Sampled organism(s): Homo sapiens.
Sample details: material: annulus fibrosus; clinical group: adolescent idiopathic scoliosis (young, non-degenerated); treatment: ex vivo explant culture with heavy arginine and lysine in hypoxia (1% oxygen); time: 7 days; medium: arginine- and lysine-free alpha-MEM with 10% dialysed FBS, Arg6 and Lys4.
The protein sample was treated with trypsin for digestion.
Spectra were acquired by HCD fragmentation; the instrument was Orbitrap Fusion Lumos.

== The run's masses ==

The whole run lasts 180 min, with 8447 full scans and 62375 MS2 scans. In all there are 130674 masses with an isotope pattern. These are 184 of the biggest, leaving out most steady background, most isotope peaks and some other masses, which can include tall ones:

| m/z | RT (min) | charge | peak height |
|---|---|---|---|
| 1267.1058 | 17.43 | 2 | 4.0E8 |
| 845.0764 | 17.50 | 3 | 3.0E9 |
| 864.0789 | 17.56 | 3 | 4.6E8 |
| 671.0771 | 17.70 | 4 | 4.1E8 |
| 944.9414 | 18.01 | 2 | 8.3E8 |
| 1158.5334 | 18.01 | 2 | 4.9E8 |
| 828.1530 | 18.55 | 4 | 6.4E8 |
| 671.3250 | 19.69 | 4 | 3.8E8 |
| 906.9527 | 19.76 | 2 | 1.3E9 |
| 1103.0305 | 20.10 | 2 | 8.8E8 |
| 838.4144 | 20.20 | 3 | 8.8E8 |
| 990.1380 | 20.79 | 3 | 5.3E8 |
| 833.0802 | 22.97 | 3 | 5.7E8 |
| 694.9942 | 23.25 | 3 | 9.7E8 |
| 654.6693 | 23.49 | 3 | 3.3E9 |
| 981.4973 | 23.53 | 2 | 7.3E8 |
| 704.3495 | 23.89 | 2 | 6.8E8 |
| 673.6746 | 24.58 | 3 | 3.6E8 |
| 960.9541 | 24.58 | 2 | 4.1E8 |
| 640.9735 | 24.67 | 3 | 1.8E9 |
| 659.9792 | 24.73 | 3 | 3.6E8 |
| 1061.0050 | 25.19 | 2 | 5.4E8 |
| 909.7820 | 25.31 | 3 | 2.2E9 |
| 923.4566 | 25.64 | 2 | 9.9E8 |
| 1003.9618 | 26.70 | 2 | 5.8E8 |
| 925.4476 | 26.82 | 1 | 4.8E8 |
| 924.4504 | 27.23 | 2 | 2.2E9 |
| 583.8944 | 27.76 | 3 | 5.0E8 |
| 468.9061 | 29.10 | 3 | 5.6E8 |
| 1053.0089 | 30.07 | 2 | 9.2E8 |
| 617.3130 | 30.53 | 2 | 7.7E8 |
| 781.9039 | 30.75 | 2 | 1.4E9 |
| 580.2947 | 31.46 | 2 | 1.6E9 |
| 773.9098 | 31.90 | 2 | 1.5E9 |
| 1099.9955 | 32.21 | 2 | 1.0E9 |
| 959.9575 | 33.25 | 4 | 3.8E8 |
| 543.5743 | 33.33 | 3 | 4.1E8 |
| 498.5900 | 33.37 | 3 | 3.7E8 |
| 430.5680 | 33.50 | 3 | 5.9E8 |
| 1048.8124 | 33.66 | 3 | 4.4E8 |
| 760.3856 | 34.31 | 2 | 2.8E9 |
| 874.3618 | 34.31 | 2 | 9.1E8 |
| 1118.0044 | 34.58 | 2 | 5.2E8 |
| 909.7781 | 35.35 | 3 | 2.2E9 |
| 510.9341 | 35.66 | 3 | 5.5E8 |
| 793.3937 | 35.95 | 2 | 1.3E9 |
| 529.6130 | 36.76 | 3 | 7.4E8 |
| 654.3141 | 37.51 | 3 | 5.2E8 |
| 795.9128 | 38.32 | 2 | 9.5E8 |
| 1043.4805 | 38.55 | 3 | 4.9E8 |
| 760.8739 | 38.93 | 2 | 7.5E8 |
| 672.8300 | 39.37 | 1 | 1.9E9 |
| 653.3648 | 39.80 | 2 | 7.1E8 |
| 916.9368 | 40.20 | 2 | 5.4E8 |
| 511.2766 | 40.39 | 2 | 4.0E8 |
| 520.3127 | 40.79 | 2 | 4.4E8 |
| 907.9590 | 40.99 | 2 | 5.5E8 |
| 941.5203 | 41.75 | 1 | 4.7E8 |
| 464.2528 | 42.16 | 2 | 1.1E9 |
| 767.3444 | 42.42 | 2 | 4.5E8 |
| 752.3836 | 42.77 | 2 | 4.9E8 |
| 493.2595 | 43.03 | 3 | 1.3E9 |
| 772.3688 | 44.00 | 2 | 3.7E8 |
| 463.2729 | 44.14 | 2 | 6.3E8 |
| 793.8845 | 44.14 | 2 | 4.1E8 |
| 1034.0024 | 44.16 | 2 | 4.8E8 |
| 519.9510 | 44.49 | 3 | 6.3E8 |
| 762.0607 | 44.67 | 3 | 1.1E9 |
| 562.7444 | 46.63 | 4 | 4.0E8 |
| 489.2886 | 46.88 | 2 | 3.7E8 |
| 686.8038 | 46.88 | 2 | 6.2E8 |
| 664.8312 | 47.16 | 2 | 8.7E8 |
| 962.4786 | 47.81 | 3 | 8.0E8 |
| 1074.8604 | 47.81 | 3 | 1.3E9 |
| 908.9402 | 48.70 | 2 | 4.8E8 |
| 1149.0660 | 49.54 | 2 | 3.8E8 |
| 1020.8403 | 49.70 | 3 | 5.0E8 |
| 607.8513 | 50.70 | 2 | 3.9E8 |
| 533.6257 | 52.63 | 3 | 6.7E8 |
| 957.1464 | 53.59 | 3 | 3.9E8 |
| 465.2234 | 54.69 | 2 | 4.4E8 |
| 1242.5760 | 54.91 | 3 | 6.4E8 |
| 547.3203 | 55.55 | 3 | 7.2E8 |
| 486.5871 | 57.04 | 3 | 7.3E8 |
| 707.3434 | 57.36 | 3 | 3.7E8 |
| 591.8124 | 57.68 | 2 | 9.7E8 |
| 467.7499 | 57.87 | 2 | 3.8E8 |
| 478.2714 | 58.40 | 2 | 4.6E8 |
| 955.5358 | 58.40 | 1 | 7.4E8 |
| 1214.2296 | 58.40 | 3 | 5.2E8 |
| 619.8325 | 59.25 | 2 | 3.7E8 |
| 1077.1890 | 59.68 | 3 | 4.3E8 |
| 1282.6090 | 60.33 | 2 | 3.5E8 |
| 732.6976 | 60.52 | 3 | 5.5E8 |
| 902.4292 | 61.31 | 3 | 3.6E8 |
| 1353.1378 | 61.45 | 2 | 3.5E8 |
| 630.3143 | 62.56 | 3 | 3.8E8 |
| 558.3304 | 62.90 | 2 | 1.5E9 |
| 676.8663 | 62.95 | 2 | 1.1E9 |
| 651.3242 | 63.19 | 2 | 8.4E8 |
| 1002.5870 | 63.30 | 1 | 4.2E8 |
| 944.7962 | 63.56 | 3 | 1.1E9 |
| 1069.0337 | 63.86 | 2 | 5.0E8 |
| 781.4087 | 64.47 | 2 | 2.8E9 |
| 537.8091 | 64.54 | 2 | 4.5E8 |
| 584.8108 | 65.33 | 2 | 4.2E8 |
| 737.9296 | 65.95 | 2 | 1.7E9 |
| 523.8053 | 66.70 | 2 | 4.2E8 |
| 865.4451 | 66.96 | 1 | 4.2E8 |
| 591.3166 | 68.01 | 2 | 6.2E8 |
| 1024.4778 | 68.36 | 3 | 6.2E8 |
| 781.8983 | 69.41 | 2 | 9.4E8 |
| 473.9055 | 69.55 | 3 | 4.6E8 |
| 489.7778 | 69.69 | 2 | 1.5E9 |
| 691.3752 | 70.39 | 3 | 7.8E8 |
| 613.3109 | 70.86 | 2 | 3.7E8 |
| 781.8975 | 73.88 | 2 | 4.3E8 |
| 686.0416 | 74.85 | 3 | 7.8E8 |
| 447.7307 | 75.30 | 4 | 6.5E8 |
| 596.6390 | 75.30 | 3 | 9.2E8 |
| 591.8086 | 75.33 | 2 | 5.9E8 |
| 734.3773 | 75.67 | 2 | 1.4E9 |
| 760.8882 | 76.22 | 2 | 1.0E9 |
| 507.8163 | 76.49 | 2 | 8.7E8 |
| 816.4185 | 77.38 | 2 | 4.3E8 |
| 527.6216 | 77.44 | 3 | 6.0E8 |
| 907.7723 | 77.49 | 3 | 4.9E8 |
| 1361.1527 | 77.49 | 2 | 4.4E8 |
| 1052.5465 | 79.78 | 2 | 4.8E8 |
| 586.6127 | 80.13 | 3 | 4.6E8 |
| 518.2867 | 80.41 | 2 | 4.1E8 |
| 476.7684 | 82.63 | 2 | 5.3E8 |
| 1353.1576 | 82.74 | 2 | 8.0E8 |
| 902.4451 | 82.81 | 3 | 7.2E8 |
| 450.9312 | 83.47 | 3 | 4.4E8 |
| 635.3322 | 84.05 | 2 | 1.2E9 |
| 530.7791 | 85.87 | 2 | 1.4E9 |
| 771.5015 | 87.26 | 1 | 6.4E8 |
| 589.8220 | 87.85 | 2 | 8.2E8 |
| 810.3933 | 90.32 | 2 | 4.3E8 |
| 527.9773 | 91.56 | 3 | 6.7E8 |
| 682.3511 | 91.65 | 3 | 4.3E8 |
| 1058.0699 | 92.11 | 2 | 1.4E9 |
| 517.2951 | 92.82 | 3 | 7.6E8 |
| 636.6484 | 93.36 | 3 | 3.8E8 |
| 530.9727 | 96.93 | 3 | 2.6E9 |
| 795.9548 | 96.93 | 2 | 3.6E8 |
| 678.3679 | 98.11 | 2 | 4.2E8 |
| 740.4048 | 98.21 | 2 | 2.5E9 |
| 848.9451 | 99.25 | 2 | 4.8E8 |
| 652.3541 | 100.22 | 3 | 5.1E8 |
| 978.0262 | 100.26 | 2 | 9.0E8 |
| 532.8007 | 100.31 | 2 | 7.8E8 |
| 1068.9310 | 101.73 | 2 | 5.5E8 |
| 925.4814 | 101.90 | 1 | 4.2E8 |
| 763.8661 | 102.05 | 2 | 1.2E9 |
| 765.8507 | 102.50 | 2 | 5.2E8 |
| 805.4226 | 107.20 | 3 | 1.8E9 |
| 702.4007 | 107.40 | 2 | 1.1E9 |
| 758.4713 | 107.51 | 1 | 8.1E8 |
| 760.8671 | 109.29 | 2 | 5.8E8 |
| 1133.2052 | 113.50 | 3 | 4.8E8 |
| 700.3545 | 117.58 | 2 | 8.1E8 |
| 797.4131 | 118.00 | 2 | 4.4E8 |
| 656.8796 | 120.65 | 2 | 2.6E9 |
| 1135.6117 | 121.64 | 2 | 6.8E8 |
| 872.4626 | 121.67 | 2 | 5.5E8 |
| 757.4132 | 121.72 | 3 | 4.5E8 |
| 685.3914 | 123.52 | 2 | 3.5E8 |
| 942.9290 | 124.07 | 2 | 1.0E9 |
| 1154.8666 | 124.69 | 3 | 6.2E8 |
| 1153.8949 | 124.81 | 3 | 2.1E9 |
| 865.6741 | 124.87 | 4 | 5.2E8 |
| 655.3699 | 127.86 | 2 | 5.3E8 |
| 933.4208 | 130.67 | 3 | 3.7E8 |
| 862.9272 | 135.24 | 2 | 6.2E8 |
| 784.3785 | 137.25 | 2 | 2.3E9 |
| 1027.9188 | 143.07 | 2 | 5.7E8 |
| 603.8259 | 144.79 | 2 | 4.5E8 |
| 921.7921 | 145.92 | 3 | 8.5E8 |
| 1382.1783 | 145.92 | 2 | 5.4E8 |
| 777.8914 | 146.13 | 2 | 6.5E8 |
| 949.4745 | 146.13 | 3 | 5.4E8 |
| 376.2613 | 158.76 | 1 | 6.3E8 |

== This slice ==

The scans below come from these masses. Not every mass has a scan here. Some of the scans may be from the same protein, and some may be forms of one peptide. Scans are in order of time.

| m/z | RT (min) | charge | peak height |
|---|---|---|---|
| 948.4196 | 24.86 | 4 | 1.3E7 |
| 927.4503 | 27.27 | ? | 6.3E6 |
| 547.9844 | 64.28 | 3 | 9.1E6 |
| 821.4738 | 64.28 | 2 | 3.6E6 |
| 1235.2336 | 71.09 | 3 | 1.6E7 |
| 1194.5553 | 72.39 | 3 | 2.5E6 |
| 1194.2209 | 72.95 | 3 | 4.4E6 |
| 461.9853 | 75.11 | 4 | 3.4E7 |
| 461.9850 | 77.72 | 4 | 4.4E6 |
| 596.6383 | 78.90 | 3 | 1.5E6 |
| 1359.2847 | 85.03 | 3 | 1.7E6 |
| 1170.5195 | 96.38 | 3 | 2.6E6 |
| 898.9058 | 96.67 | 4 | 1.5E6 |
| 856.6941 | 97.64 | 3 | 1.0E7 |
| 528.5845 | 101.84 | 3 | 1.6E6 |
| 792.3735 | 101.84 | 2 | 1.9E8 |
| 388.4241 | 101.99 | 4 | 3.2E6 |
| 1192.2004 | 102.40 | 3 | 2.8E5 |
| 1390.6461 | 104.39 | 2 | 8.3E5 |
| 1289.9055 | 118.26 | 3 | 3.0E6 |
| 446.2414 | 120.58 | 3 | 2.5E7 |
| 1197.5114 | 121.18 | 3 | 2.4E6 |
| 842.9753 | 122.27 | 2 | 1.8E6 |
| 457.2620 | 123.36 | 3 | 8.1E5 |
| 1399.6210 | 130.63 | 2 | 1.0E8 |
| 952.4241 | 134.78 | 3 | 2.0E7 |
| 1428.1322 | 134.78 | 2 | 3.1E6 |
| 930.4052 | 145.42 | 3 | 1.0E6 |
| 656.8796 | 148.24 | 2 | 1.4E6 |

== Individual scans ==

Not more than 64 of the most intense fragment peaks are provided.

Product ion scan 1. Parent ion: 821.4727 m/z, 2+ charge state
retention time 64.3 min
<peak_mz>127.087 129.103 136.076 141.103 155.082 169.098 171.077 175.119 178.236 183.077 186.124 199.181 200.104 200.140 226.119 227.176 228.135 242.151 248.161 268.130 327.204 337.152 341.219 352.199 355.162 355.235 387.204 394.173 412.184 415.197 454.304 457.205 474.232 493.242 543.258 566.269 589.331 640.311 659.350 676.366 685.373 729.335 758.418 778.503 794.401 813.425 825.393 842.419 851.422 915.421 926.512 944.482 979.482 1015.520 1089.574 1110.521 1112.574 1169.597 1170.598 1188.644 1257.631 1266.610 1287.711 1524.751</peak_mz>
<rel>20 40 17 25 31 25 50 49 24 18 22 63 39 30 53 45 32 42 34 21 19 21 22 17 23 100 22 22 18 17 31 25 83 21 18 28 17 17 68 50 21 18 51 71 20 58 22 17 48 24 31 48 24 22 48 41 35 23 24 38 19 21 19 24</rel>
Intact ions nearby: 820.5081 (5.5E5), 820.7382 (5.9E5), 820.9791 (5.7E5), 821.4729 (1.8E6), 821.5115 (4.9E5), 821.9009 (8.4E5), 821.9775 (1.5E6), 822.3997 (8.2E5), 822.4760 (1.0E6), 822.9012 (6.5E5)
Peptide: LLQVVYLHSNNITK
Conf.: very strong
Peak assignments: y2 (248.161), y5 (589.331), y6 (676.366), y7 (813.425), y8 (926.512), y9 (1089.574), y10 (1188.644), y11 (1287.711), b2 (227.176), b3 (355.235), b4 (454.304), y1-H2O (129.103), a2 (199.181), internal-QVV (327.204), internal-LQV (341.219), immonium Y (136.076)

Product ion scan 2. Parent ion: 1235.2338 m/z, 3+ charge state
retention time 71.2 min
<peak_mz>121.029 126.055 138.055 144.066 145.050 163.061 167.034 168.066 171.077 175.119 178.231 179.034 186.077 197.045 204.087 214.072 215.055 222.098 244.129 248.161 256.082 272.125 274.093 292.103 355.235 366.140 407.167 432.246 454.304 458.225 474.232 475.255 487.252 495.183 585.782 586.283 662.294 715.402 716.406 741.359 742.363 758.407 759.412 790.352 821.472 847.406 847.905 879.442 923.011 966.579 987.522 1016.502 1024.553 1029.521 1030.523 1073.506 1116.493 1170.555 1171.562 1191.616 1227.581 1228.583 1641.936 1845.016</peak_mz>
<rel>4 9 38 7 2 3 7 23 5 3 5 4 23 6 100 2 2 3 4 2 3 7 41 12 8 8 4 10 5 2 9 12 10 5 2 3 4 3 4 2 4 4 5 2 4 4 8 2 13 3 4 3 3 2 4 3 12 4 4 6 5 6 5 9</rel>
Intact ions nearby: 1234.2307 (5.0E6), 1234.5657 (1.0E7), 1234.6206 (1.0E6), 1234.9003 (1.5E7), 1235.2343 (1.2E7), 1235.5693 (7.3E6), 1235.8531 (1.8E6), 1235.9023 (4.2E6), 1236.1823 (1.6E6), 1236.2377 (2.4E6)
Peptide: LLQVVYLHSNNITK carrying about 2061 Da of N-glycan of unsettled composition, taking the precursor as the M+1 isotope peak
Conf.: strong
Peak assignments: y2 (248.161), b3 (355.235), b4 (454.304), b8 (966.579), ox HexNAc fragment (138.055), ox HexNAc fragment (144.066), ox HexNAc-2H2O (168.066), ox HexNAc-H2O (186.077), ox HexNAc (204.087), ox HexHexNAc (366.140), Y0++ (821.472), Y1++ (923.011), Y2++ (1024.553), Y0 (1641.936), Y1 (1845.016)

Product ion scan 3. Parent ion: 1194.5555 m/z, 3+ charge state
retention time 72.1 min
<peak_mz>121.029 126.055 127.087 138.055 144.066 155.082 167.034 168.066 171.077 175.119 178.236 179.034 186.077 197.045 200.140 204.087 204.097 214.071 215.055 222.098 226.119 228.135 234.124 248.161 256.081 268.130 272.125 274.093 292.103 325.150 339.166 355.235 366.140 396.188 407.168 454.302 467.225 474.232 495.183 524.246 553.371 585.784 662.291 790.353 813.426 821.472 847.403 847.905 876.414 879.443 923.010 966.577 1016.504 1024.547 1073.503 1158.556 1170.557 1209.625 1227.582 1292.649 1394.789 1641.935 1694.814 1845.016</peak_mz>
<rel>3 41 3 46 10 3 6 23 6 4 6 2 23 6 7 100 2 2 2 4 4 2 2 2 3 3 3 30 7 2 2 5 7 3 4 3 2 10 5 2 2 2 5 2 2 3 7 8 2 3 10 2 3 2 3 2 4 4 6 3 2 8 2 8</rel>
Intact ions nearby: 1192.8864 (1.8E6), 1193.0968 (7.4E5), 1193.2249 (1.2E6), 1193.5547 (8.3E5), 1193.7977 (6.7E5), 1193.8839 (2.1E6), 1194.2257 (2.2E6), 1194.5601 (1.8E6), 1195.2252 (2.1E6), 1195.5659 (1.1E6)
Peptide: LLQVVYLHSNNITK, glycosylated (about 1940 Da of glycan, composition uncertain)
Conf.: strong
Peak assignments: y2 (248.161), y7 (813.426), b3 (355.235), b4 (454.302), b5 (553.371), b8 (966.577), b12 (1394.789), ox HexNAc fragment (138.055), ox HexNAc fragment (144.066), ox HexNAc-2H2O (168.066), ox HexNAc-H2O (186.077), ox HexNAc (204.087), ox HexHexNAc (366.140), Y0++ (821.472), Y1++ (923.010), Y2++ (1024.547), Y0 (1641.935), Y1 (1845.016), internal-QV-CO (200.140), internal-QV (228.135)

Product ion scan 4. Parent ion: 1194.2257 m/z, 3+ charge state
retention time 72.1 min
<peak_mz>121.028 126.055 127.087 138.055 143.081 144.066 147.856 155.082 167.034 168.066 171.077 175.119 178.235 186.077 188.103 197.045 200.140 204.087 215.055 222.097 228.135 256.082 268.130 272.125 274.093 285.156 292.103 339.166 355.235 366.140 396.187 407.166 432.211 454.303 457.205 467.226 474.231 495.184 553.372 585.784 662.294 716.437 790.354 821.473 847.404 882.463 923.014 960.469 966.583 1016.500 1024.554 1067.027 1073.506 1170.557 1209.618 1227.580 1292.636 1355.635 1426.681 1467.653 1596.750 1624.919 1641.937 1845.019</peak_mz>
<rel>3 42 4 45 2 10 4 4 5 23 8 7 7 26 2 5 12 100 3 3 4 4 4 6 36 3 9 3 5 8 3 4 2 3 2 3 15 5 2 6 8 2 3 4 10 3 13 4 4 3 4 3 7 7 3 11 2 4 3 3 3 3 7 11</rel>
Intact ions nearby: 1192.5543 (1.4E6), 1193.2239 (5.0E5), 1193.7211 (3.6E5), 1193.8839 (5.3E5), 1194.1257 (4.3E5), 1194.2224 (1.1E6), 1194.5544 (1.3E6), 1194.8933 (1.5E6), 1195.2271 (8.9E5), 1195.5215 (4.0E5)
Peptide: LLQVVYLHSNNITK carrying about 1939 Da of N-glycan of unsettled composition
Conf.: strong
Peak assignments: b3 (355.235), b4 (454.303), b5 (553.372), b6 (716.437), b8 (966.583), ox HexNAc fragment (138.055), ox HexNAc fragment (144.066), ox HexNAc-2H2O (168.066), ox HexNAc-H2O (186.077), ox HexNAc (204.087), ox NeuAc-H2O (274.093), ox NeuAc (292.103), ox HexHexNAc (366.140), Y0++ (821.473), Y1++ (923.014), Y2++ (1024.554), Y0 (1641.937), Y1 (1845.019), internal-QV-CO (200.140), internal-QV (228.135)

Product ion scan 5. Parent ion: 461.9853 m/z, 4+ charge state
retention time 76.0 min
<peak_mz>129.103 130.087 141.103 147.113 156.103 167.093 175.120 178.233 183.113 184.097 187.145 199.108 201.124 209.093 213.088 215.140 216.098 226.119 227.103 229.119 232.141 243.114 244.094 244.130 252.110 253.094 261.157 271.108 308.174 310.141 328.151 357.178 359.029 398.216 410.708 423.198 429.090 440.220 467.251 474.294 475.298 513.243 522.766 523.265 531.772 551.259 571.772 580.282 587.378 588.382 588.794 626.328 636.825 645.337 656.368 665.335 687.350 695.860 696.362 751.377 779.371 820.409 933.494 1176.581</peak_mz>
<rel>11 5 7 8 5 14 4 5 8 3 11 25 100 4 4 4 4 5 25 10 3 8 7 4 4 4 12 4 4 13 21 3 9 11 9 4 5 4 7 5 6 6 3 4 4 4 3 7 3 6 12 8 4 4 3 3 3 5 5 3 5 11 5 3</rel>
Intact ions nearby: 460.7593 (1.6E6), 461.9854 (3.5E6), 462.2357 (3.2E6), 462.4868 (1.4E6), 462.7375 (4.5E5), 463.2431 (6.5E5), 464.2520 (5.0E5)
Peptide: DLPETLNELH[+57.0215]LDHNK
Conf.: moderate
Peak assignments: y1 (147.113), y2 (261.157), y3 (398.216), y4 (513.243), y5 (626.328), y6 (820.409), y6++ (410.708), y7 (933.494), y7++ (467.251), y8++ (531.772), y9 (1176.581), y9++ (588.794), y10++ (645.337), y11++ (695.860), b2 (229.119), y1-H2O (129.103), y1-NH3 (130.087), y2-NH3 (244.130), y8-H2O++ (522.766), y9-NH3++ (580.282), y10-NH3++ (636.825), y11-NH3++ (687.350), y12-H2O++ (751.377), a2 (201.124), internal-TL-CO (187.145), internal-PE-CO (199.108), internal-PE-H2O (209.093), internal-TL (215.140), internal-NE-CO (216.098), internal-PE (227.103), internal-NE (244.094), internal-HN (252.110), internal-DH (253.094), internal-LH[+57.0215] (308.174), internal-PET-H2O (310.141), internal-PET (328.151), internal-LNE (357.178), internal-H[+57.0215]LD (423.198), internal-NELH[+57.0215] (551.259), y8-H2O++ isotope (523.265), y11++ isotope (696.362)

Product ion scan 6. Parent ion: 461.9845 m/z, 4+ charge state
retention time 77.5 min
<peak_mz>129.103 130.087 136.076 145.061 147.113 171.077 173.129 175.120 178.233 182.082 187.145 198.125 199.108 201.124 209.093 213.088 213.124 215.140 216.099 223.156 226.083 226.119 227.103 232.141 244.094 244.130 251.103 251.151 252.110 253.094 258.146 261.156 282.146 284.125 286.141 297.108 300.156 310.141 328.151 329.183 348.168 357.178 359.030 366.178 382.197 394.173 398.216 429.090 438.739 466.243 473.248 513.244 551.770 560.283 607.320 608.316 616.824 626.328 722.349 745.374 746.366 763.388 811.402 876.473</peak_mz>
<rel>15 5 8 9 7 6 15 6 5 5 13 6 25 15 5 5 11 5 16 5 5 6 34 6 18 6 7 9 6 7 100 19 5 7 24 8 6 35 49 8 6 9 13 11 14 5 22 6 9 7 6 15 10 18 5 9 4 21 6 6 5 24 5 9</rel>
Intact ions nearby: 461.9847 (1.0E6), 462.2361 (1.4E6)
Peptide: [+57.0215]-DLPETLNELHLDHNK
Conf.: moderate
Peak assignments: y1 (147.113), y2 (261.156), y3 (398.216), y4 (513.244), y5 (626.328), y6 (763.388), y6++ (382.197), y7 (876.473), y7++ (438.739), y9++ (560.283), y10++ (616.824), b2 (286.141), y1-H2O (129.103), y1-NH3 (130.087), y2-NH3 (244.130), y5-H2O (608.316), y6-H2O (745.374), y6-NH3 (746.366), y9-NH3++ (551.770), a1 (145.061), a2 (258.146), internal-TL-CO (187.145), internal-PE-CO (199.108), internal-PE-H2O (209.093), internal-TL (215.140), internal-NE-CO (216.099), internal-LH-CO (223.156), internal-NE-H2O (226.083), internal-PE (227.103), internal-NE (244.094), internal-LH (251.151), internal-HN (252.110), internal-DH (253.094), internal-PET-H2O (310.141), internal-PET (328.151), internal-TLN (329.183), internal-LNE (357.178), internal-HLD (366.178)

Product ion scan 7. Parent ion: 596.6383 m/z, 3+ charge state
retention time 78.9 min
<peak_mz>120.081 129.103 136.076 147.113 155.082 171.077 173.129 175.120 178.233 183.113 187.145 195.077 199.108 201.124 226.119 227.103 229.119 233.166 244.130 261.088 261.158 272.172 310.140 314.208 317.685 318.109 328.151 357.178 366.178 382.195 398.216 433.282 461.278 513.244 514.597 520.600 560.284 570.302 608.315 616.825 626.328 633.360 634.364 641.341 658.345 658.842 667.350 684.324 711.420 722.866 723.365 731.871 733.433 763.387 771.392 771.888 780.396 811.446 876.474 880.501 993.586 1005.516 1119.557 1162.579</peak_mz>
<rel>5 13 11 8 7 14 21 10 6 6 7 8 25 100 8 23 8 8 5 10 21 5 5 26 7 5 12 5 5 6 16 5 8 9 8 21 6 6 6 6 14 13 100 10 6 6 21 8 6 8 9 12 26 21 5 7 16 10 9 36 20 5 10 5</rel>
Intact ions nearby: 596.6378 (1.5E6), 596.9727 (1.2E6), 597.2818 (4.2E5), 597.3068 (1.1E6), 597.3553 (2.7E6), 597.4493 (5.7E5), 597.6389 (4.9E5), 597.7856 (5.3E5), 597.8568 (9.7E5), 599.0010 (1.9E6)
Peptide: DLPETLNELHLDHNK
Conf.: very strong
Peak assignments: y1 (147.113), y2 (261.158), y3 (398.216), y4 (513.244), y5 (626.328), y6 (763.387), y6++ (382.195), y7 (876.474), y8 (1005.516), y9 (1119.557), y9++ (560.284), y10++ (616.825), y11++ (667.350), y12++ (731.871), y13++ (780.396), y13+++ (520.600), b2 (229.119), b10 (1162.579), y1-H2O (129.103), y2-NH3 (244.130), y5-H2O (608.315), y11-H2O++ (658.345), y11-NH3++ (658.842), y12-H2O++ (722.866), y13-H2O++ (771.392), y13-NH3++ (771.888), a2 (201.124), internal-PET-H2O (310.140), internal-PET (328.151), internal-LNE (357.178), internal-HLD (366.178), internal-PETLNE (684.324), y12-H2O++ isotope (723.365)

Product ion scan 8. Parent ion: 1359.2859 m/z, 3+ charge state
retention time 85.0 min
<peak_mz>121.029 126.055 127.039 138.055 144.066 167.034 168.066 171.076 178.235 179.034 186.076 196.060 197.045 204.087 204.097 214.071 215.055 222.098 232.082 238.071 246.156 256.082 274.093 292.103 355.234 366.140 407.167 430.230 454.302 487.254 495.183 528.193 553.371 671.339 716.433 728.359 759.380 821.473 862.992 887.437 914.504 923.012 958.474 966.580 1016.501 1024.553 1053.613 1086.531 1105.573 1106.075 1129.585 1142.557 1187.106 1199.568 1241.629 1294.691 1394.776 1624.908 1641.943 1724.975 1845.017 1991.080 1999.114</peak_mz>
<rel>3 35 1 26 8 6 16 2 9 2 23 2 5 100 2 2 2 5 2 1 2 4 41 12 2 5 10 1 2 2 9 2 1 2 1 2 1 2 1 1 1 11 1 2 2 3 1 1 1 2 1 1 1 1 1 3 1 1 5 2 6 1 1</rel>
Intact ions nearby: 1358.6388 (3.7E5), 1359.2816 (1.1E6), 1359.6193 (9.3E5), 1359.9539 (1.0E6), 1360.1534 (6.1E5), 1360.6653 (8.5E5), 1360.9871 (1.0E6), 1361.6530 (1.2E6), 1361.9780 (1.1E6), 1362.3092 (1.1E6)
Peptide: LLQVVYLHSNNITK, glycosylated (about 2434 Da of glycan, composition uncertain)
Conf.: strong
Peak assignments: b3 (355.234), b4 (454.302), b5 (553.371), b6 (716.433), b8 (966.580), b9 (1053.613), b12 (1394.776), ox HexNAc fragment (138.055), ox HexNAc fragment (144.066), ox HexNAc-2H2O (168.066), ox HexNAc-H2O (186.076), ox HexNAc (204.087), ox NeuAc-H2O (274.093), ox NeuAc (292.103), ox HexHexNAc (366.140), ox Hex2HexNAc (528.193), Y0++ (821.473), Y1++ (923.012), Y2++ (1024.553), Y3++ (1105.573), Y0 (1641.943), Y1 (1845.017), Y1+Fuc (1991.080), Y3++ isotope (1106.075)

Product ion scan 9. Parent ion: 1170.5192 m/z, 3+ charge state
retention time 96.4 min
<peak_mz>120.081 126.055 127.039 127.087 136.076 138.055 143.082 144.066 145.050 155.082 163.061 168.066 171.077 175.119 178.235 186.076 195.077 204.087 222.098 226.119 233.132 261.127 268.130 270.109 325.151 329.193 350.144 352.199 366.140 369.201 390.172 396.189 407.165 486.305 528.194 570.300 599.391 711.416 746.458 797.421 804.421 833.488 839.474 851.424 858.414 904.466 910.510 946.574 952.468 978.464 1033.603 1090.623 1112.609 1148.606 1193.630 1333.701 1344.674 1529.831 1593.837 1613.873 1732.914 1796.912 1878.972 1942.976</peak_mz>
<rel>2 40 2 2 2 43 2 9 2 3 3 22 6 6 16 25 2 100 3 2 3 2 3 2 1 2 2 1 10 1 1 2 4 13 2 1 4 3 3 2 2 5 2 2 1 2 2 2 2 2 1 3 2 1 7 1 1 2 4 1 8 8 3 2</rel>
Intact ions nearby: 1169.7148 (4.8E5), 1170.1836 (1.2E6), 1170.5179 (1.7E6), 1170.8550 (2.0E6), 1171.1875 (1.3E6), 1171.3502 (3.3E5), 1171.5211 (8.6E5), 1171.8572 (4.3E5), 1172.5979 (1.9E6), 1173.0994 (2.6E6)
Peptide: M[+15.9949]IENGSLSFLPTLR with an N-glycan of about 1915 Da, composition not settled, taking the precursor as the M+1 isotope peak
Conf.: strong
Peak assignments: y1 (175.119), y4 (486.305), y5 (599.391), y6 (746.458), y7 (833.488), y8 (946.574), y9 (1033.603), y10 (1090.623), y12 (1333.701), b2 (261.127), b3 (390.172), a2 (233.132), ox HexNAc fragment (138.055), ox HexNAc fragment (144.066), ox HexNAc-2H2O (168.066), ox HexNAc-H2O (186.076), ox HexNAc (204.087), ox HexHexNAc (366.140), ox Hex2HexNAc (528.194), Y0++ (797.421), Y0 (1593.837), Y1 (1796.912), Y1+Fuc (1942.976), immonium F (120.081)

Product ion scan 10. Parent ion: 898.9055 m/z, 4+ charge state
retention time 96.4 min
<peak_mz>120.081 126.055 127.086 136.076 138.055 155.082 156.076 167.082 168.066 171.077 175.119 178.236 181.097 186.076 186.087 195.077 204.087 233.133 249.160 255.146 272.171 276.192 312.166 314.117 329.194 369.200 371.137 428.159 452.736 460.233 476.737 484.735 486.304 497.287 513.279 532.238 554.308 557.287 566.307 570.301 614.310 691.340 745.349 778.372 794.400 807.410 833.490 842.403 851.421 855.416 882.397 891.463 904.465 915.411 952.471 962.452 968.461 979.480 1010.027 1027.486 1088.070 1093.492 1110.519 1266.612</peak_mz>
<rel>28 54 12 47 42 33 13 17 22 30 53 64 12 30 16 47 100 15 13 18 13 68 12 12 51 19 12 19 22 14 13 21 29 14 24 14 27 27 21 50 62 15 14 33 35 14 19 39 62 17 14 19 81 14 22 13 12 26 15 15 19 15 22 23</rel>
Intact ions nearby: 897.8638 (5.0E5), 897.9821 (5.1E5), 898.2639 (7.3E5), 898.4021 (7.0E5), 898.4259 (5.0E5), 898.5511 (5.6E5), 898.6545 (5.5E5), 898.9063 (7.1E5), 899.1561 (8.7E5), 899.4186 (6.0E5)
Peptide: no peptide assigned

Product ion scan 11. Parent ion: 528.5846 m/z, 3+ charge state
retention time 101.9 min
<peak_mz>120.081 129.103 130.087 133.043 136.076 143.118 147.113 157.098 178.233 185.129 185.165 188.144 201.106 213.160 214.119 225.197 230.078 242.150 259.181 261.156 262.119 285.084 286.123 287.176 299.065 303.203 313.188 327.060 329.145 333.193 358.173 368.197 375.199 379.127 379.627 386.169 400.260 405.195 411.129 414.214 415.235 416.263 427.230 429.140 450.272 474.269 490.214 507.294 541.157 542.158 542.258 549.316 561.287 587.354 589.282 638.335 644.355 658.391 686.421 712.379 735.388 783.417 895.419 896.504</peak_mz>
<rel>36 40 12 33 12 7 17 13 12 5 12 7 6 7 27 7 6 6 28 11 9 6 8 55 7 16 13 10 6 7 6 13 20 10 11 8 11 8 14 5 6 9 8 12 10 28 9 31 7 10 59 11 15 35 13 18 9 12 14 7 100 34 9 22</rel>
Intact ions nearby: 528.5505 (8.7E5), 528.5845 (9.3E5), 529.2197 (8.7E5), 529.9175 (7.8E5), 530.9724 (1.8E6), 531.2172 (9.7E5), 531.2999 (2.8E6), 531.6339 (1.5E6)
Peptide: [+57.0215]-VGVNDFC[+57.0215]PMGFGVK
Conf.: strong
Peak assignments: y1 (147.113), y3 (303.203), y4 (450.272), y5 (507.294), y6 (638.335), y7 (735.388), y7++ (368.197), y8 (895.419), b1 (157.098), b2 (214.119), b3 (313.188), b4 (427.230), b5 (542.258), y1-NH3 (130.087), a1 (129.103), internal-ND (230.078), internal-GFG (262.119), internal-PMG (286.123), internal-VND (329.145), internal-GVND (386.169), internal-PMGFG (490.214), internal-PMGFGV (589.282), immonium F (120.081), immonium C(cam) (133.043)

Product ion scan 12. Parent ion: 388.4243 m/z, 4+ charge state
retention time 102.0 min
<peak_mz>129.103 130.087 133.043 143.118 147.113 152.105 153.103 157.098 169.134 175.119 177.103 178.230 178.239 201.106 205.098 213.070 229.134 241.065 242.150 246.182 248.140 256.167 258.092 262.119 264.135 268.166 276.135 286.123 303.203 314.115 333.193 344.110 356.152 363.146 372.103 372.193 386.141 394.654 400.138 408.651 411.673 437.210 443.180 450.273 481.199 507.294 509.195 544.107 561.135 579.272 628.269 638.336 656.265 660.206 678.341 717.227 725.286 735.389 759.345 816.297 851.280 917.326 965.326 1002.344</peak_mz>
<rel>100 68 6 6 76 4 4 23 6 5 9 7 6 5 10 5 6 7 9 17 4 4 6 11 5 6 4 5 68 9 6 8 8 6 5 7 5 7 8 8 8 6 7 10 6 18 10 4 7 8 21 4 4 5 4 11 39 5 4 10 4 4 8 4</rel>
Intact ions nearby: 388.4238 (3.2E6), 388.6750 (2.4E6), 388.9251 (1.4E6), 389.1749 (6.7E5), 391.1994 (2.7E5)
Against scan 11, the neutral mass is about 33.06 Da lighter. Shared peaks include that scan's y1, y3, y4, y5, y6 and y7. Shifted by that mass: scan 11's b5 to 509.195.
Peptide: VGVNDFC[+57.0215]PMGFGVK with an aluminium ion in place of three protons (+23.958 Da); the site is not settled
Conf.: strong
Peak assignments: y1 (147.113), y2 (246.182), y3 (303.203), y3++ (152.105), y4 (450.273), y5 (507.294), y6 (638.336), y7 (735.389), b2 (157.098), b3 (256.167), b5 (509.195), b6 (656.265), b7 (816.297), y1-NH3 (130.087), a2 (129.103), a5 (481.199), a6 (628.269), internal-GF-CO (177.103), internal-GF (205.098), internal-C[+57.0215]P (258.092), internal-GFG (262.119), internal-PMG (286.123), internal-ND[+23.9581]FC[+57.0215] (561.135), immonium C(cam) (133.043)

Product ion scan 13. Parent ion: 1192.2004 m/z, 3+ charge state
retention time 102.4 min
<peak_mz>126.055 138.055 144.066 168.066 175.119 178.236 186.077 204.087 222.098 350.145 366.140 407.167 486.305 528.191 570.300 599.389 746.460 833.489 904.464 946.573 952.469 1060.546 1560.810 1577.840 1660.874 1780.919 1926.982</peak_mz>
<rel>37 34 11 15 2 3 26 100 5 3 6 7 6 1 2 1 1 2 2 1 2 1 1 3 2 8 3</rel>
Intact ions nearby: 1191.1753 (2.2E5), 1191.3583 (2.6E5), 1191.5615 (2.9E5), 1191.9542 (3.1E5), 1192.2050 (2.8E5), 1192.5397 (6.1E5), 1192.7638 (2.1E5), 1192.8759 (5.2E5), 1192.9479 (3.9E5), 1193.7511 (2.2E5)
Peptide: MIENGSLSFLPTLR with an N-glycan of about 1997 Da, composition not settled
Conf.: strong
Peak assignments: y1 (175.119), y4 (486.305), y5 (599.389), y6 (746.460), y7 (833.489), y8 (946.573), ox HexNAc fragment (138.055), ox HexNAc fragment (144.066), ox HexNAc-2H2O (168.066), ox HexNAc-H2O (186.077), ox HexNAc (204.087), ox HexHexNAc (366.140), ox Hex2HexNAc (528.191), Y0 (1577.840), Y1 (1780.919), Y1+Fuc (1926.982)

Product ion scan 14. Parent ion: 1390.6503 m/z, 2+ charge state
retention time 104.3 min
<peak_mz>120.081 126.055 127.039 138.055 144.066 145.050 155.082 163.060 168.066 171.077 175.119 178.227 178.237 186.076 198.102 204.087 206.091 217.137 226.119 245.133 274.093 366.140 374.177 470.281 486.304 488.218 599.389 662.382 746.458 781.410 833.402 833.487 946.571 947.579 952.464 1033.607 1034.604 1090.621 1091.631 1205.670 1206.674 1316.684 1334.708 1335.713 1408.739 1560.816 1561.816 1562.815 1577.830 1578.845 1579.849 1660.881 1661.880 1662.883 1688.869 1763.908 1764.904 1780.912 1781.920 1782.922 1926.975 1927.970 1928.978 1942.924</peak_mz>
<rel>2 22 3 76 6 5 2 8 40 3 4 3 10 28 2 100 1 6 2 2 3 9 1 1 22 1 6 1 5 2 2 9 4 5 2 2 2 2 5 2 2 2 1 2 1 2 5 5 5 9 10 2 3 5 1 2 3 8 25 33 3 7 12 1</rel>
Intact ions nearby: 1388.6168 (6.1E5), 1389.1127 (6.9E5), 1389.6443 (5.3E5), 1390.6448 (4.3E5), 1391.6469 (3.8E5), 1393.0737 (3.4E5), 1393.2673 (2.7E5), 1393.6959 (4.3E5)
Peptide: MIENGSLSFLPTLR, glycosylated (about 1200 Da of glycan, composition uncertain), taking the precursor as the M+2 isotope peak
Conf.: strong
Peak assignments: y1 (175.119), y4 (486.304), y5 (599.389), y6 (746.458), y7 (833.487), y8 (946.571), y9 (1033.607), y10 (1090.621), b2 (245.133), b3 (374.177), b4 (488.218), y12-NH3 (1316.684), a2 (217.137), ox HexNAc fragment (138.055), ox HexNAc fragment (144.066), ox HexNAc-2H2O (168.066), ox HexNAc-H2O (186.076), ox HexNAc (204.087), ox HexHexNAc (366.140), Y0 (1577.830), Y1 (1780.912), Y1+Fuc (1926.975), immonium F (120.081), y9 isotope (1034.604)

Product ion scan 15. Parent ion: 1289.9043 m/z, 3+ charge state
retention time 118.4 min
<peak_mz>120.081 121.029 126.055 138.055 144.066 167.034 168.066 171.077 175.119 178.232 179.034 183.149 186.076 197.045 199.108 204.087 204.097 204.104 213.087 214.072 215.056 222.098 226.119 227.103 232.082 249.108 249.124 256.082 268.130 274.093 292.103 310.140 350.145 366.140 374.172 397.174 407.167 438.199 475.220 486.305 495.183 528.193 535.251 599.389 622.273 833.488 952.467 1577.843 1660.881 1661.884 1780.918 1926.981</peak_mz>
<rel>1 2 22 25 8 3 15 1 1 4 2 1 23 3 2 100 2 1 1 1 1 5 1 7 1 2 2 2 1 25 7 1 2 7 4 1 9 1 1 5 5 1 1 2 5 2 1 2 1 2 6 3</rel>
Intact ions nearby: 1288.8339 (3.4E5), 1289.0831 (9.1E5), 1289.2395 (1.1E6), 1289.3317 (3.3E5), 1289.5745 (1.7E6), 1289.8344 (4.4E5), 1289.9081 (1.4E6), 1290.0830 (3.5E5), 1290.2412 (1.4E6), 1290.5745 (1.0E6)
Peptide: MIENGSLSFLPTLR carrying about 2288 Da of N-glycan of unsettled composition, taking the precursor as the M+2 isotope peak
Conf.: strong
Peak assignments: y1 (175.119), y4 (486.305), y5 (599.389), y7 (833.488), b3 (374.172), ox HexNAc fragment (138.055), ox HexNAc fragment (144.066), ox HexNAc-2H2O (168.066), ox HexNAc-H2O (186.076), ox HexNAc (204.087), ox NeuAc-H2O (274.093), ox NeuAc (292.103), ox HexHexNAc (366.140), ox Hex2HexNAc (528.193), Y0 (1577.843), Y1 (1780.918), Y1+Fuc (1926.981), internal-PT (199.108), immonium F (120.081)

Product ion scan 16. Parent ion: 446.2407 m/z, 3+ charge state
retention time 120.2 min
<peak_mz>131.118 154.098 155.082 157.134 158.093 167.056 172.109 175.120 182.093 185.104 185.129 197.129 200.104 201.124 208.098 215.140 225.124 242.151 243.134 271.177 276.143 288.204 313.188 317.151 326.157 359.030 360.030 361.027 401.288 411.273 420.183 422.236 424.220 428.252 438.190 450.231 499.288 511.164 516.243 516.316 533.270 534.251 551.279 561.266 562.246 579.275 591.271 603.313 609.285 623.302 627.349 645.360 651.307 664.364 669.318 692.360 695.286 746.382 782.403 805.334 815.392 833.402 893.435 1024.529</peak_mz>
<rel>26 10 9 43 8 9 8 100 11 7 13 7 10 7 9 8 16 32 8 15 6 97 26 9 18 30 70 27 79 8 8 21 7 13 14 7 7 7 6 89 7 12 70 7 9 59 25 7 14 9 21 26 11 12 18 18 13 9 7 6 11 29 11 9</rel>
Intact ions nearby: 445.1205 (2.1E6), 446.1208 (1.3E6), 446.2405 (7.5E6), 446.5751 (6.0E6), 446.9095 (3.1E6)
Peptide: no reliable match

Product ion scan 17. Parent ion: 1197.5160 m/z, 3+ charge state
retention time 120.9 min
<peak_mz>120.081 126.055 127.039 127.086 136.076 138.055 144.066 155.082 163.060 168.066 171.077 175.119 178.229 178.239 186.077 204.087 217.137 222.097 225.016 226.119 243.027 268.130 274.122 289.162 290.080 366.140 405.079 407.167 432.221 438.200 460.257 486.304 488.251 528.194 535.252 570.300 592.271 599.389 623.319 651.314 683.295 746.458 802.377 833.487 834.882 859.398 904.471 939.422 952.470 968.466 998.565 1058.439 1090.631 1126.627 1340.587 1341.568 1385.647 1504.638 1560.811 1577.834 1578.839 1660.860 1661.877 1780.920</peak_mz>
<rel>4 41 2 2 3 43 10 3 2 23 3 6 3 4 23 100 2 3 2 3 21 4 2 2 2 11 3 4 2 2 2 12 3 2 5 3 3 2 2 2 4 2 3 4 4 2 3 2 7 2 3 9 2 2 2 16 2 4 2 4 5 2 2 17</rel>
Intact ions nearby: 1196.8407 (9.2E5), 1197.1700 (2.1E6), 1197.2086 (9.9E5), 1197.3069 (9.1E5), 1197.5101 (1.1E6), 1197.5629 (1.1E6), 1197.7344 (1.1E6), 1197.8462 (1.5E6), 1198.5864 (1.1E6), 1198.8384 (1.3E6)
Peptide: MIENGSLSFLPTLR plus an N-glycan near 2011 Da; its composition is open, taking the precursor as the M+2 isotope peak
Conf.: strong
Peak assignments: y1 (175.119), y4 (486.304), y5 (599.389), y6 (746.458), y7 (833.487), y10 (1090.631), a2 (217.137), ox HexNAc fragment (138.055), ox HexNAc fragment (144.066), ox HexNAc-2H2O (168.066), ox HexNAc-H2O (186.077), ox HexNAc (204.087), ox HexHexNAc (366.140), ox Hex2HexNAc (528.194), Y0 (1577.834), Y1 (1780.920), immonium F (120.081), Y0 isotope (1578.839)

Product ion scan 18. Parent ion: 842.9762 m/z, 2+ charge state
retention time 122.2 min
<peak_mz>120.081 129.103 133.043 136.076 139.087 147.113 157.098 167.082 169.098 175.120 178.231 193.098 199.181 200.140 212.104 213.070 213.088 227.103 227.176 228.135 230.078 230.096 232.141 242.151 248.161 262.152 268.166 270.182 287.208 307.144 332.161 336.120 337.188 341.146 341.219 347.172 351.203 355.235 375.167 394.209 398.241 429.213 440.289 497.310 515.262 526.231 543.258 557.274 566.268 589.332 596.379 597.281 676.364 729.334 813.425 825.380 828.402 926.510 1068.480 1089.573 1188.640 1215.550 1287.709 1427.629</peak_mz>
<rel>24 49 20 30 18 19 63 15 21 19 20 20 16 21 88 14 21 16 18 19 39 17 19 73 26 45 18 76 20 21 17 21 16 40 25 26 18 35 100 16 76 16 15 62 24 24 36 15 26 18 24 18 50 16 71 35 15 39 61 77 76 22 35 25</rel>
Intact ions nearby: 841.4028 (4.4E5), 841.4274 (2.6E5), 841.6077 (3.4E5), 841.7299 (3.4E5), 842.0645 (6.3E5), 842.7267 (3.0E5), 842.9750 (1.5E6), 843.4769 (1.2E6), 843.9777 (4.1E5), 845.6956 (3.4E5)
Relative to scan 1, this peptide measures about 43.01 Da heavier. The peaks in common include that scan's y2, y5, y6, y7, y8, y9, y10 and y11. Shifted by that mass: that scan's b2 to 270.182, b3 to 398.241, b4 to 497.310.
Peptide: [+43.0058]-LLQVVYLHSNNITK
Conf.: strong
Peak assignments: y1 (147.113), y2 (248.161), y5 (589.332), y6 (676.364), y7 (813.425), y8 (926.510), y9 (1089.573), y10 (1188.640), y11 (1287.709), b1 (157.098), b2 (270.182), b3 (398.241), b4 (497.310), b5 (596.379), a1 (129.103), internal-LQV (341.219), internal-SNNI (429.213), internal-LQVV (440.289), immonium Y (136.076)

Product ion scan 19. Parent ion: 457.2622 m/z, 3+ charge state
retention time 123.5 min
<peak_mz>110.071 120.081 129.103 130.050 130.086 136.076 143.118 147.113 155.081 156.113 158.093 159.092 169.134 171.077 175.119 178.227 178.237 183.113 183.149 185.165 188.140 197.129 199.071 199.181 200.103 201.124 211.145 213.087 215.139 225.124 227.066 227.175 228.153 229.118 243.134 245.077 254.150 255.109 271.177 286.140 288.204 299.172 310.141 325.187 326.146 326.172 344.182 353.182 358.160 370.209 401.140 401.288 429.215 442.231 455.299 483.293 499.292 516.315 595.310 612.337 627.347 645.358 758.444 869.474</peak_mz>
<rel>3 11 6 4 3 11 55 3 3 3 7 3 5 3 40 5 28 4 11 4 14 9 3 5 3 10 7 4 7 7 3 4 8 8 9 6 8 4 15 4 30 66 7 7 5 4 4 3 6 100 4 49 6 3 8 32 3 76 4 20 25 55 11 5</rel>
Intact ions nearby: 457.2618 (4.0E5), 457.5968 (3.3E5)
Peptide: [+57.0215]-IQAIELEDLLR
Conf.: moderate
Peak assignments: y1 (175.119), y2 (288.204), y3 (401.288), y4 (516.315), y5 (645.358), y6 (758.444), b2 (299.172), b3 (370.209), b4 (483.293), b5 (612.337), y1-NH3 (158.093), y4-NH3 (499.292), y5-H2O (627.347), y7-H2O (869.474), b3-NH3 (353.182), b5-NH3 (595.310), a1 (143.118), a2 (271.177), a4 (455.299), internal-LL-CO (199.181), internal-QA (200.103), internal-DL-CO (201.124), internal-IE-CO (215.139), internal-IE-H2O (225.124), internal-ED-H2O (227.066), internal-LL (227.175), internal-DL (229.118), internal-IE (243.134), internal-ED (245.077), internal-LED (358.160), internal-QAIE (442.231)

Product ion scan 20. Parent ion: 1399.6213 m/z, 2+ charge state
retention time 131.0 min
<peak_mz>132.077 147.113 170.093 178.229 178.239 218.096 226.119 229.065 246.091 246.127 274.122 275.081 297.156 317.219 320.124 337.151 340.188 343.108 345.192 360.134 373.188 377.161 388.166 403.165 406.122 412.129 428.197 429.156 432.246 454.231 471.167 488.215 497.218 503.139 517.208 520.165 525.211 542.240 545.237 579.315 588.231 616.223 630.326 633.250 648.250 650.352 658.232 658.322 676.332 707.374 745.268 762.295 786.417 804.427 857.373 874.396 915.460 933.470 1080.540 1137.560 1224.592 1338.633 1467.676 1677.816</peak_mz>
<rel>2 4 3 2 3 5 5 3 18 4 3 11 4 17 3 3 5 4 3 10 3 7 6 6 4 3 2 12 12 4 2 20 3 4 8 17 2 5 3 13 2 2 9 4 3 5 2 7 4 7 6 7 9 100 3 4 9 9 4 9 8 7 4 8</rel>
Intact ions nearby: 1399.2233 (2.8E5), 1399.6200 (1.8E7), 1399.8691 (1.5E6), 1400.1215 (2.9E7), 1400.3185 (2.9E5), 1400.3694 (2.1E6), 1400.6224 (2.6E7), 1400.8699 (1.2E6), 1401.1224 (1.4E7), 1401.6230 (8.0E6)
Peptide: NMNC[+57.0215]IEMGGNPLENSGFEPGAFDGLK
Conf.: very strong
Peak assignments: y1 (147.113), y3 (317.219), y4 (432.246), y5 (579.315), y6 (650.352), y7 (707.374), y8 (804.427), y9 (933.470), y10 (1080.540), y11 (1137.560), y12 (1224.592), y13 (1338.633), y14 (1467.676), y16 (1677.816), b2 (246.091), b3 (360.134), b4 (520.165), b5 (633.250), b6 (762.295), y8-H2O (786.417), y9-H2O (915.460), b2-NH3 (229.065), b3-NH3 (343.108), b4-NH3 (503.139), b5-NH3 (616.223), b6-NH3 (745.268), a2 (218.096), internal-PGA (226.119), internal-C[+57.0215]I-CO (246.127), internal-C[+57.0215]I (274.122), internal-NC[+57.0215] (275.081), internal-FDG (320.124), internal-PLE (340.188), internal-PGAF (373.188), internal-NC[+57.0215]I (388.166), internal-C[+57.0215]IE (403.165), internal-MNC[+57.0215] (406.122), internal-NPLE (454.231), internal-PGAFD (488.215), internal-NC[+57.0215]IE (517.208), internal-PGAFDG (545.237)

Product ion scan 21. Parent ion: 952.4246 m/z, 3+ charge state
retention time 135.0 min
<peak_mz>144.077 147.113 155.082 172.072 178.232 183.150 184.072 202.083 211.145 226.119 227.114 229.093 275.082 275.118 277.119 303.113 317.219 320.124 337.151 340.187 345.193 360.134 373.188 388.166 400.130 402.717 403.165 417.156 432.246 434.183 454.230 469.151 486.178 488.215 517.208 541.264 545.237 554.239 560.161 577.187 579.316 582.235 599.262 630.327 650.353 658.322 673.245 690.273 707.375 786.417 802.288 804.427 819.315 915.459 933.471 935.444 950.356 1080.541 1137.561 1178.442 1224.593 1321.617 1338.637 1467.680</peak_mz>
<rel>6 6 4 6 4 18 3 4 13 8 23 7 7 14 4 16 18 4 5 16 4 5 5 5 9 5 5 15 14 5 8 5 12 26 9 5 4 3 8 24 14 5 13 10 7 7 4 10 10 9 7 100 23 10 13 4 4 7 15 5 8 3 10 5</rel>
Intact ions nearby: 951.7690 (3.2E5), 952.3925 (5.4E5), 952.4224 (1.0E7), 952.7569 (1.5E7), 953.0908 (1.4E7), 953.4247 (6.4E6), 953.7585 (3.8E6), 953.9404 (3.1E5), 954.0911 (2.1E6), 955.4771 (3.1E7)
Relative to scan 20, the neutral mass is about 57.02 Da heavier. Recurring here: scan 20's y7, y8, y9, y10, y11, y12, y13 and y14. Moved by the same mass: scan 20's b2 to 303.113, b3 to 417.156, b4 to 577.187, b5 to 690.273, b6 to 819.315.
Peptide: [+57.0215]-NMNC[+57.0215]IEMGGNPLENSGFEPGAFDGLK
Conf.: strong
Peak assignments: y1 (147.113), y3 (317.219), y4 (432.246), y5 (579.316), y6 (650.353), y7 (707.375), y8 (804.427), y8++ (402.717), y9 (933.471), y10 (1080.541), y11 (1137.561), y12 (1224.593), y13 (1338.637), y14 (1467.680), b1 (172.072), b2 (303.113), b3 (417.156), b4 (577.187), b5 (690.273), b6 (819.315), b7 (950.356), b10 (1178.442), y8-H2O (786.417), y9-H2O (915.459), y13-NH3 (1321.617), b3-NH3 (400.130), b4-NH3 (560.161), b5-NH3 (673.245), b6-NH3 (802.288), a1 (144.077), a2 (275.118), internal-PG (155.082), internal-PL-CO (183.150), internal-NS-H2O (184.072), internal-NS (202.083), internal-PL (211.145), internal-PGA (226.119), internal-GGN (229.093), internal-NC[+57.0215] (275.082), internal-FE (277.119), internal-FDG (320.124), internal-PLE (340.187), internal-MGGN (360.134), internal-PGAF (373.188), internal-NC[+57.0215]I (388.166), internal-C[+57.0215]IE (403.165), internal-NPLE (454.230), internal-PGAFD (488.215), internal-NC[+57.0215]IE (517.208), internal-PLENS (541.264), internal-PGAFDG (545.237)

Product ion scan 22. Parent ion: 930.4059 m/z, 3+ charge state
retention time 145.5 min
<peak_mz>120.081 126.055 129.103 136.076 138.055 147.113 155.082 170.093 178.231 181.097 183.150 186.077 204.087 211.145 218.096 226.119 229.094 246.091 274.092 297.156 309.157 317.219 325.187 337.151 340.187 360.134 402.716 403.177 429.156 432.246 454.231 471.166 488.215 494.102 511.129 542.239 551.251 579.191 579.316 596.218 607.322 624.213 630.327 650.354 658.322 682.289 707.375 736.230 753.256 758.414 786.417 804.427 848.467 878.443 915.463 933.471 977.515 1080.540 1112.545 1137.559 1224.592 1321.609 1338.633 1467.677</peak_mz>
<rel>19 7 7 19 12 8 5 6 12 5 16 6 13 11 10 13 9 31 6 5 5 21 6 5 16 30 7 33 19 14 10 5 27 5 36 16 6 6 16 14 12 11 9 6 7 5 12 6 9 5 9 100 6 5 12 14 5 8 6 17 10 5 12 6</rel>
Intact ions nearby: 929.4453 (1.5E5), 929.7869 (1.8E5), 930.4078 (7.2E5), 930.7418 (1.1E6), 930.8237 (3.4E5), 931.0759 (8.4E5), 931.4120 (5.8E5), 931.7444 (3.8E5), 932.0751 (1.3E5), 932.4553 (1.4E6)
Compared with scan 20, the neutral mass is about 9.03 Da lighter. Shared peaks include that scan's y7, y8, y9, y10, y11, y12, y13 and y14. Moved by the same mass: that scan's b4 to 511.129, b5 to 624.213, b6 to 753.256.
Peptide: NMNC[+47.9847]IEMGGNPLENSGFEPGAFDGLK
Conf.: strong
Peak assignments: y1 (147.113), y3 (317.219), y4 (432.246), y5 (579.316), y6 (650.354), y7 (707.375), y8 (804.427), y8++ (402.716), y9 (933.471), y10 (1080.540), y11 (1137.559), y12 (1224.592), y13 (1338.633), y14 (1467.677), b2 (246.091), b3 (360.134), b4 (511.129), b5 (624.213), b6 (753.256), y1-H2O (129.103), y8-H2O (786.417), y9-H2O (915.463), y13-NH3 (1321.609), b4-NH3 (494.102), b6-NH3 (736.230), a2 (218.096), a5 (596.218), internal-PG (155.082), internal-PL-CO (183.150), internal-PL (211.145), internal-PGA (226.119), internal-GGN (229.094), internal-NPL (325.187), internal-PLE (340.187), internal-NPLE (454.231), internal-PGAFD (488.215), immonium F (120.081)

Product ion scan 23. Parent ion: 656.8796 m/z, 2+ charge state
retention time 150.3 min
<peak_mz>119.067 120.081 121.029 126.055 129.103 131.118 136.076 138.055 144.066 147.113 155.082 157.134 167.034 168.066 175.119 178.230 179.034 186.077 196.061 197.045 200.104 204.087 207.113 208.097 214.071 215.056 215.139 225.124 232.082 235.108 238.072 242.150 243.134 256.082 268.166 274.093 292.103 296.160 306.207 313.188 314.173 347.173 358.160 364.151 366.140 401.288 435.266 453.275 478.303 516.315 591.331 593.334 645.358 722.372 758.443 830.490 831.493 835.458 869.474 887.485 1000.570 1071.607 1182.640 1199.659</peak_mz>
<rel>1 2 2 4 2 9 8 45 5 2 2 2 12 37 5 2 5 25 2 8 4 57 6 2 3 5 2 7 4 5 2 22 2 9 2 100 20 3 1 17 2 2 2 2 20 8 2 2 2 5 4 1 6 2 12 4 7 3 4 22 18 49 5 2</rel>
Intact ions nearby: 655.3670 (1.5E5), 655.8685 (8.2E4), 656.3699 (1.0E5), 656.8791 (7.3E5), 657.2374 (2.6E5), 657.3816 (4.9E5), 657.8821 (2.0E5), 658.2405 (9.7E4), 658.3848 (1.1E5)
Peptide: IQAIELEDLLR
Conf.: very strong
Peak assignments: y1 (175.119), y3 (401.288), y4 (516.315), y5 (645.358), y6 (758.443), y7 (887.485), y8 (1000.570), y9 (1071.607), y10 (1199.659), b2 (242.150), b3 (313.188), y7-H2O (869.474), y10-NH3 (1182.640), y10-H2O++ (591.331), b2-NH3 (225.124), b3-NH3 (296.160), internal-AIE (314.173), internal-LED (358.160)

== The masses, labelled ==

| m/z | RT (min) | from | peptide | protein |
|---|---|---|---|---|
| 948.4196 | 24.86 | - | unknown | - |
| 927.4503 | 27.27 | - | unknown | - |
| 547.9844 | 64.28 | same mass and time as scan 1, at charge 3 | LLQVVYLHSNNITK | BGN |
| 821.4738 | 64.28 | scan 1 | LLQVVYLHSNNITK | BGN |
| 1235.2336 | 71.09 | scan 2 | LLQVVYLHSNNITK, glycosylated (about 2061 Da of glycan, composition uncertain), taking the precursor as the M+1 isotope peak | BGN |
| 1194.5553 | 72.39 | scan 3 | LLQVVYLHSNNITK, glycosylated (about 1940 Da of glycan, composition uncertain) | BGN |
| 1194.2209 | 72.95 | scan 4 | LLQVVYLHSNNITK plus an N-glycan near 1939 Da; its composition is open | BGN |
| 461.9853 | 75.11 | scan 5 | DLPETLNELH[+57.0215]LDHNK (uncertain) | BGN, if the peptide is right |
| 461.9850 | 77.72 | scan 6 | [+57.0215]-DLPETLNELHLDHNK (uncertain) | BGN, if the peptide is right |
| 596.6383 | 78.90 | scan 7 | DLPETLNELHLDHNK | BGN |
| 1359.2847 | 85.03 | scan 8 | LLQVVYLHSNNITK with an N-glycan of about 2434 Da, composition not settled | BGN |
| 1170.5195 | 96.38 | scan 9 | M[+15.9949]IENGSLSFLPTLR with an N-glycan of about 1915 Da, composition not settled, taking the precursor as the M+1 isotope peak | BGN |
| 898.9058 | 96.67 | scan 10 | unknown | - |
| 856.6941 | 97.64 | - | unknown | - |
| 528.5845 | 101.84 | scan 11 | [+57.0215]-VGVNDFC[+57.0215]PMGFGVK | BGN |
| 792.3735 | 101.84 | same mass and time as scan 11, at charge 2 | [+57.0215]-VGVNDFC[+57.0215]PMGFGVK | BGN |
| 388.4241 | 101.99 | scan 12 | VGVNDFC[+57.0215]PMGFGVK with an aluminium ion in place of three protons (+23.958 Da) (unlocalised) | BGN |
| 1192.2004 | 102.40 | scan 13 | MIENGSLSFLPTLR plus an N-glycan near 1997 Da; its composition is open | BGN |
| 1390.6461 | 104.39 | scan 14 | MIENGSLSFLPTLR carrying about 1200 Da of N-glycan of unsettled composition, taking the precursor as the M+2 isotope peak | BGN |
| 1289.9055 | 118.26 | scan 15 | MIENGSLSFLPTLR, glycosylated (about 2288 Da of glycan, composition uncertain), taking the precursor as the M+2 isotope peak | BGN |
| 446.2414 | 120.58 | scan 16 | unknown | - |
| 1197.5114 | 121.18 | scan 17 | MIENGSLSFLPTLR plus an N-glycan near 2011 Da; its composition is open, taking the precursor as the M+2 isotope peak | BGN |
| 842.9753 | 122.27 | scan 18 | [+43.0058]-LLQVVYLHSNNITK | BGN |
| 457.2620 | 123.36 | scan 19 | [+57.0215]-IQAIELEDLLR (uncertain) | BGN, if the peptide is right |
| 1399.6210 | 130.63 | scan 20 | NMNC[+57.0215]IEMGGNPLENSGFEPGAFDGLK | BGN |
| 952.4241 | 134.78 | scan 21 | [+57.0215]-NMNC[+57.0215]IEMGGNPLENSGFEPGAFDGLK | BGN |
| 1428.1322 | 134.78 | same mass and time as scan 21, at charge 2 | [+57.0215]-NMNC[+57.0215]IEMGGNPLENSGFEPGAFDGLK | BGN |
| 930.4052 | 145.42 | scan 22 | NMNC[+47.9847]IEMGGNPLENSGFEPGAFDGLK | BGN |
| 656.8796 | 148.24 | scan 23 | IQAIELEDLLR | BGN |

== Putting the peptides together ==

- Scans 1, 2, 3, 4, 7, 8, 9, 11, 12, 13, 14, 15, 17, 18, 20, 21, 22 and 23: 6 peptides of Biglycan (BGN, P21810). These scans cover residues 184-209, 226-251, 267-280 and 301-328 of its 368 residues. Scans 5, 6 and 19 may belong here too.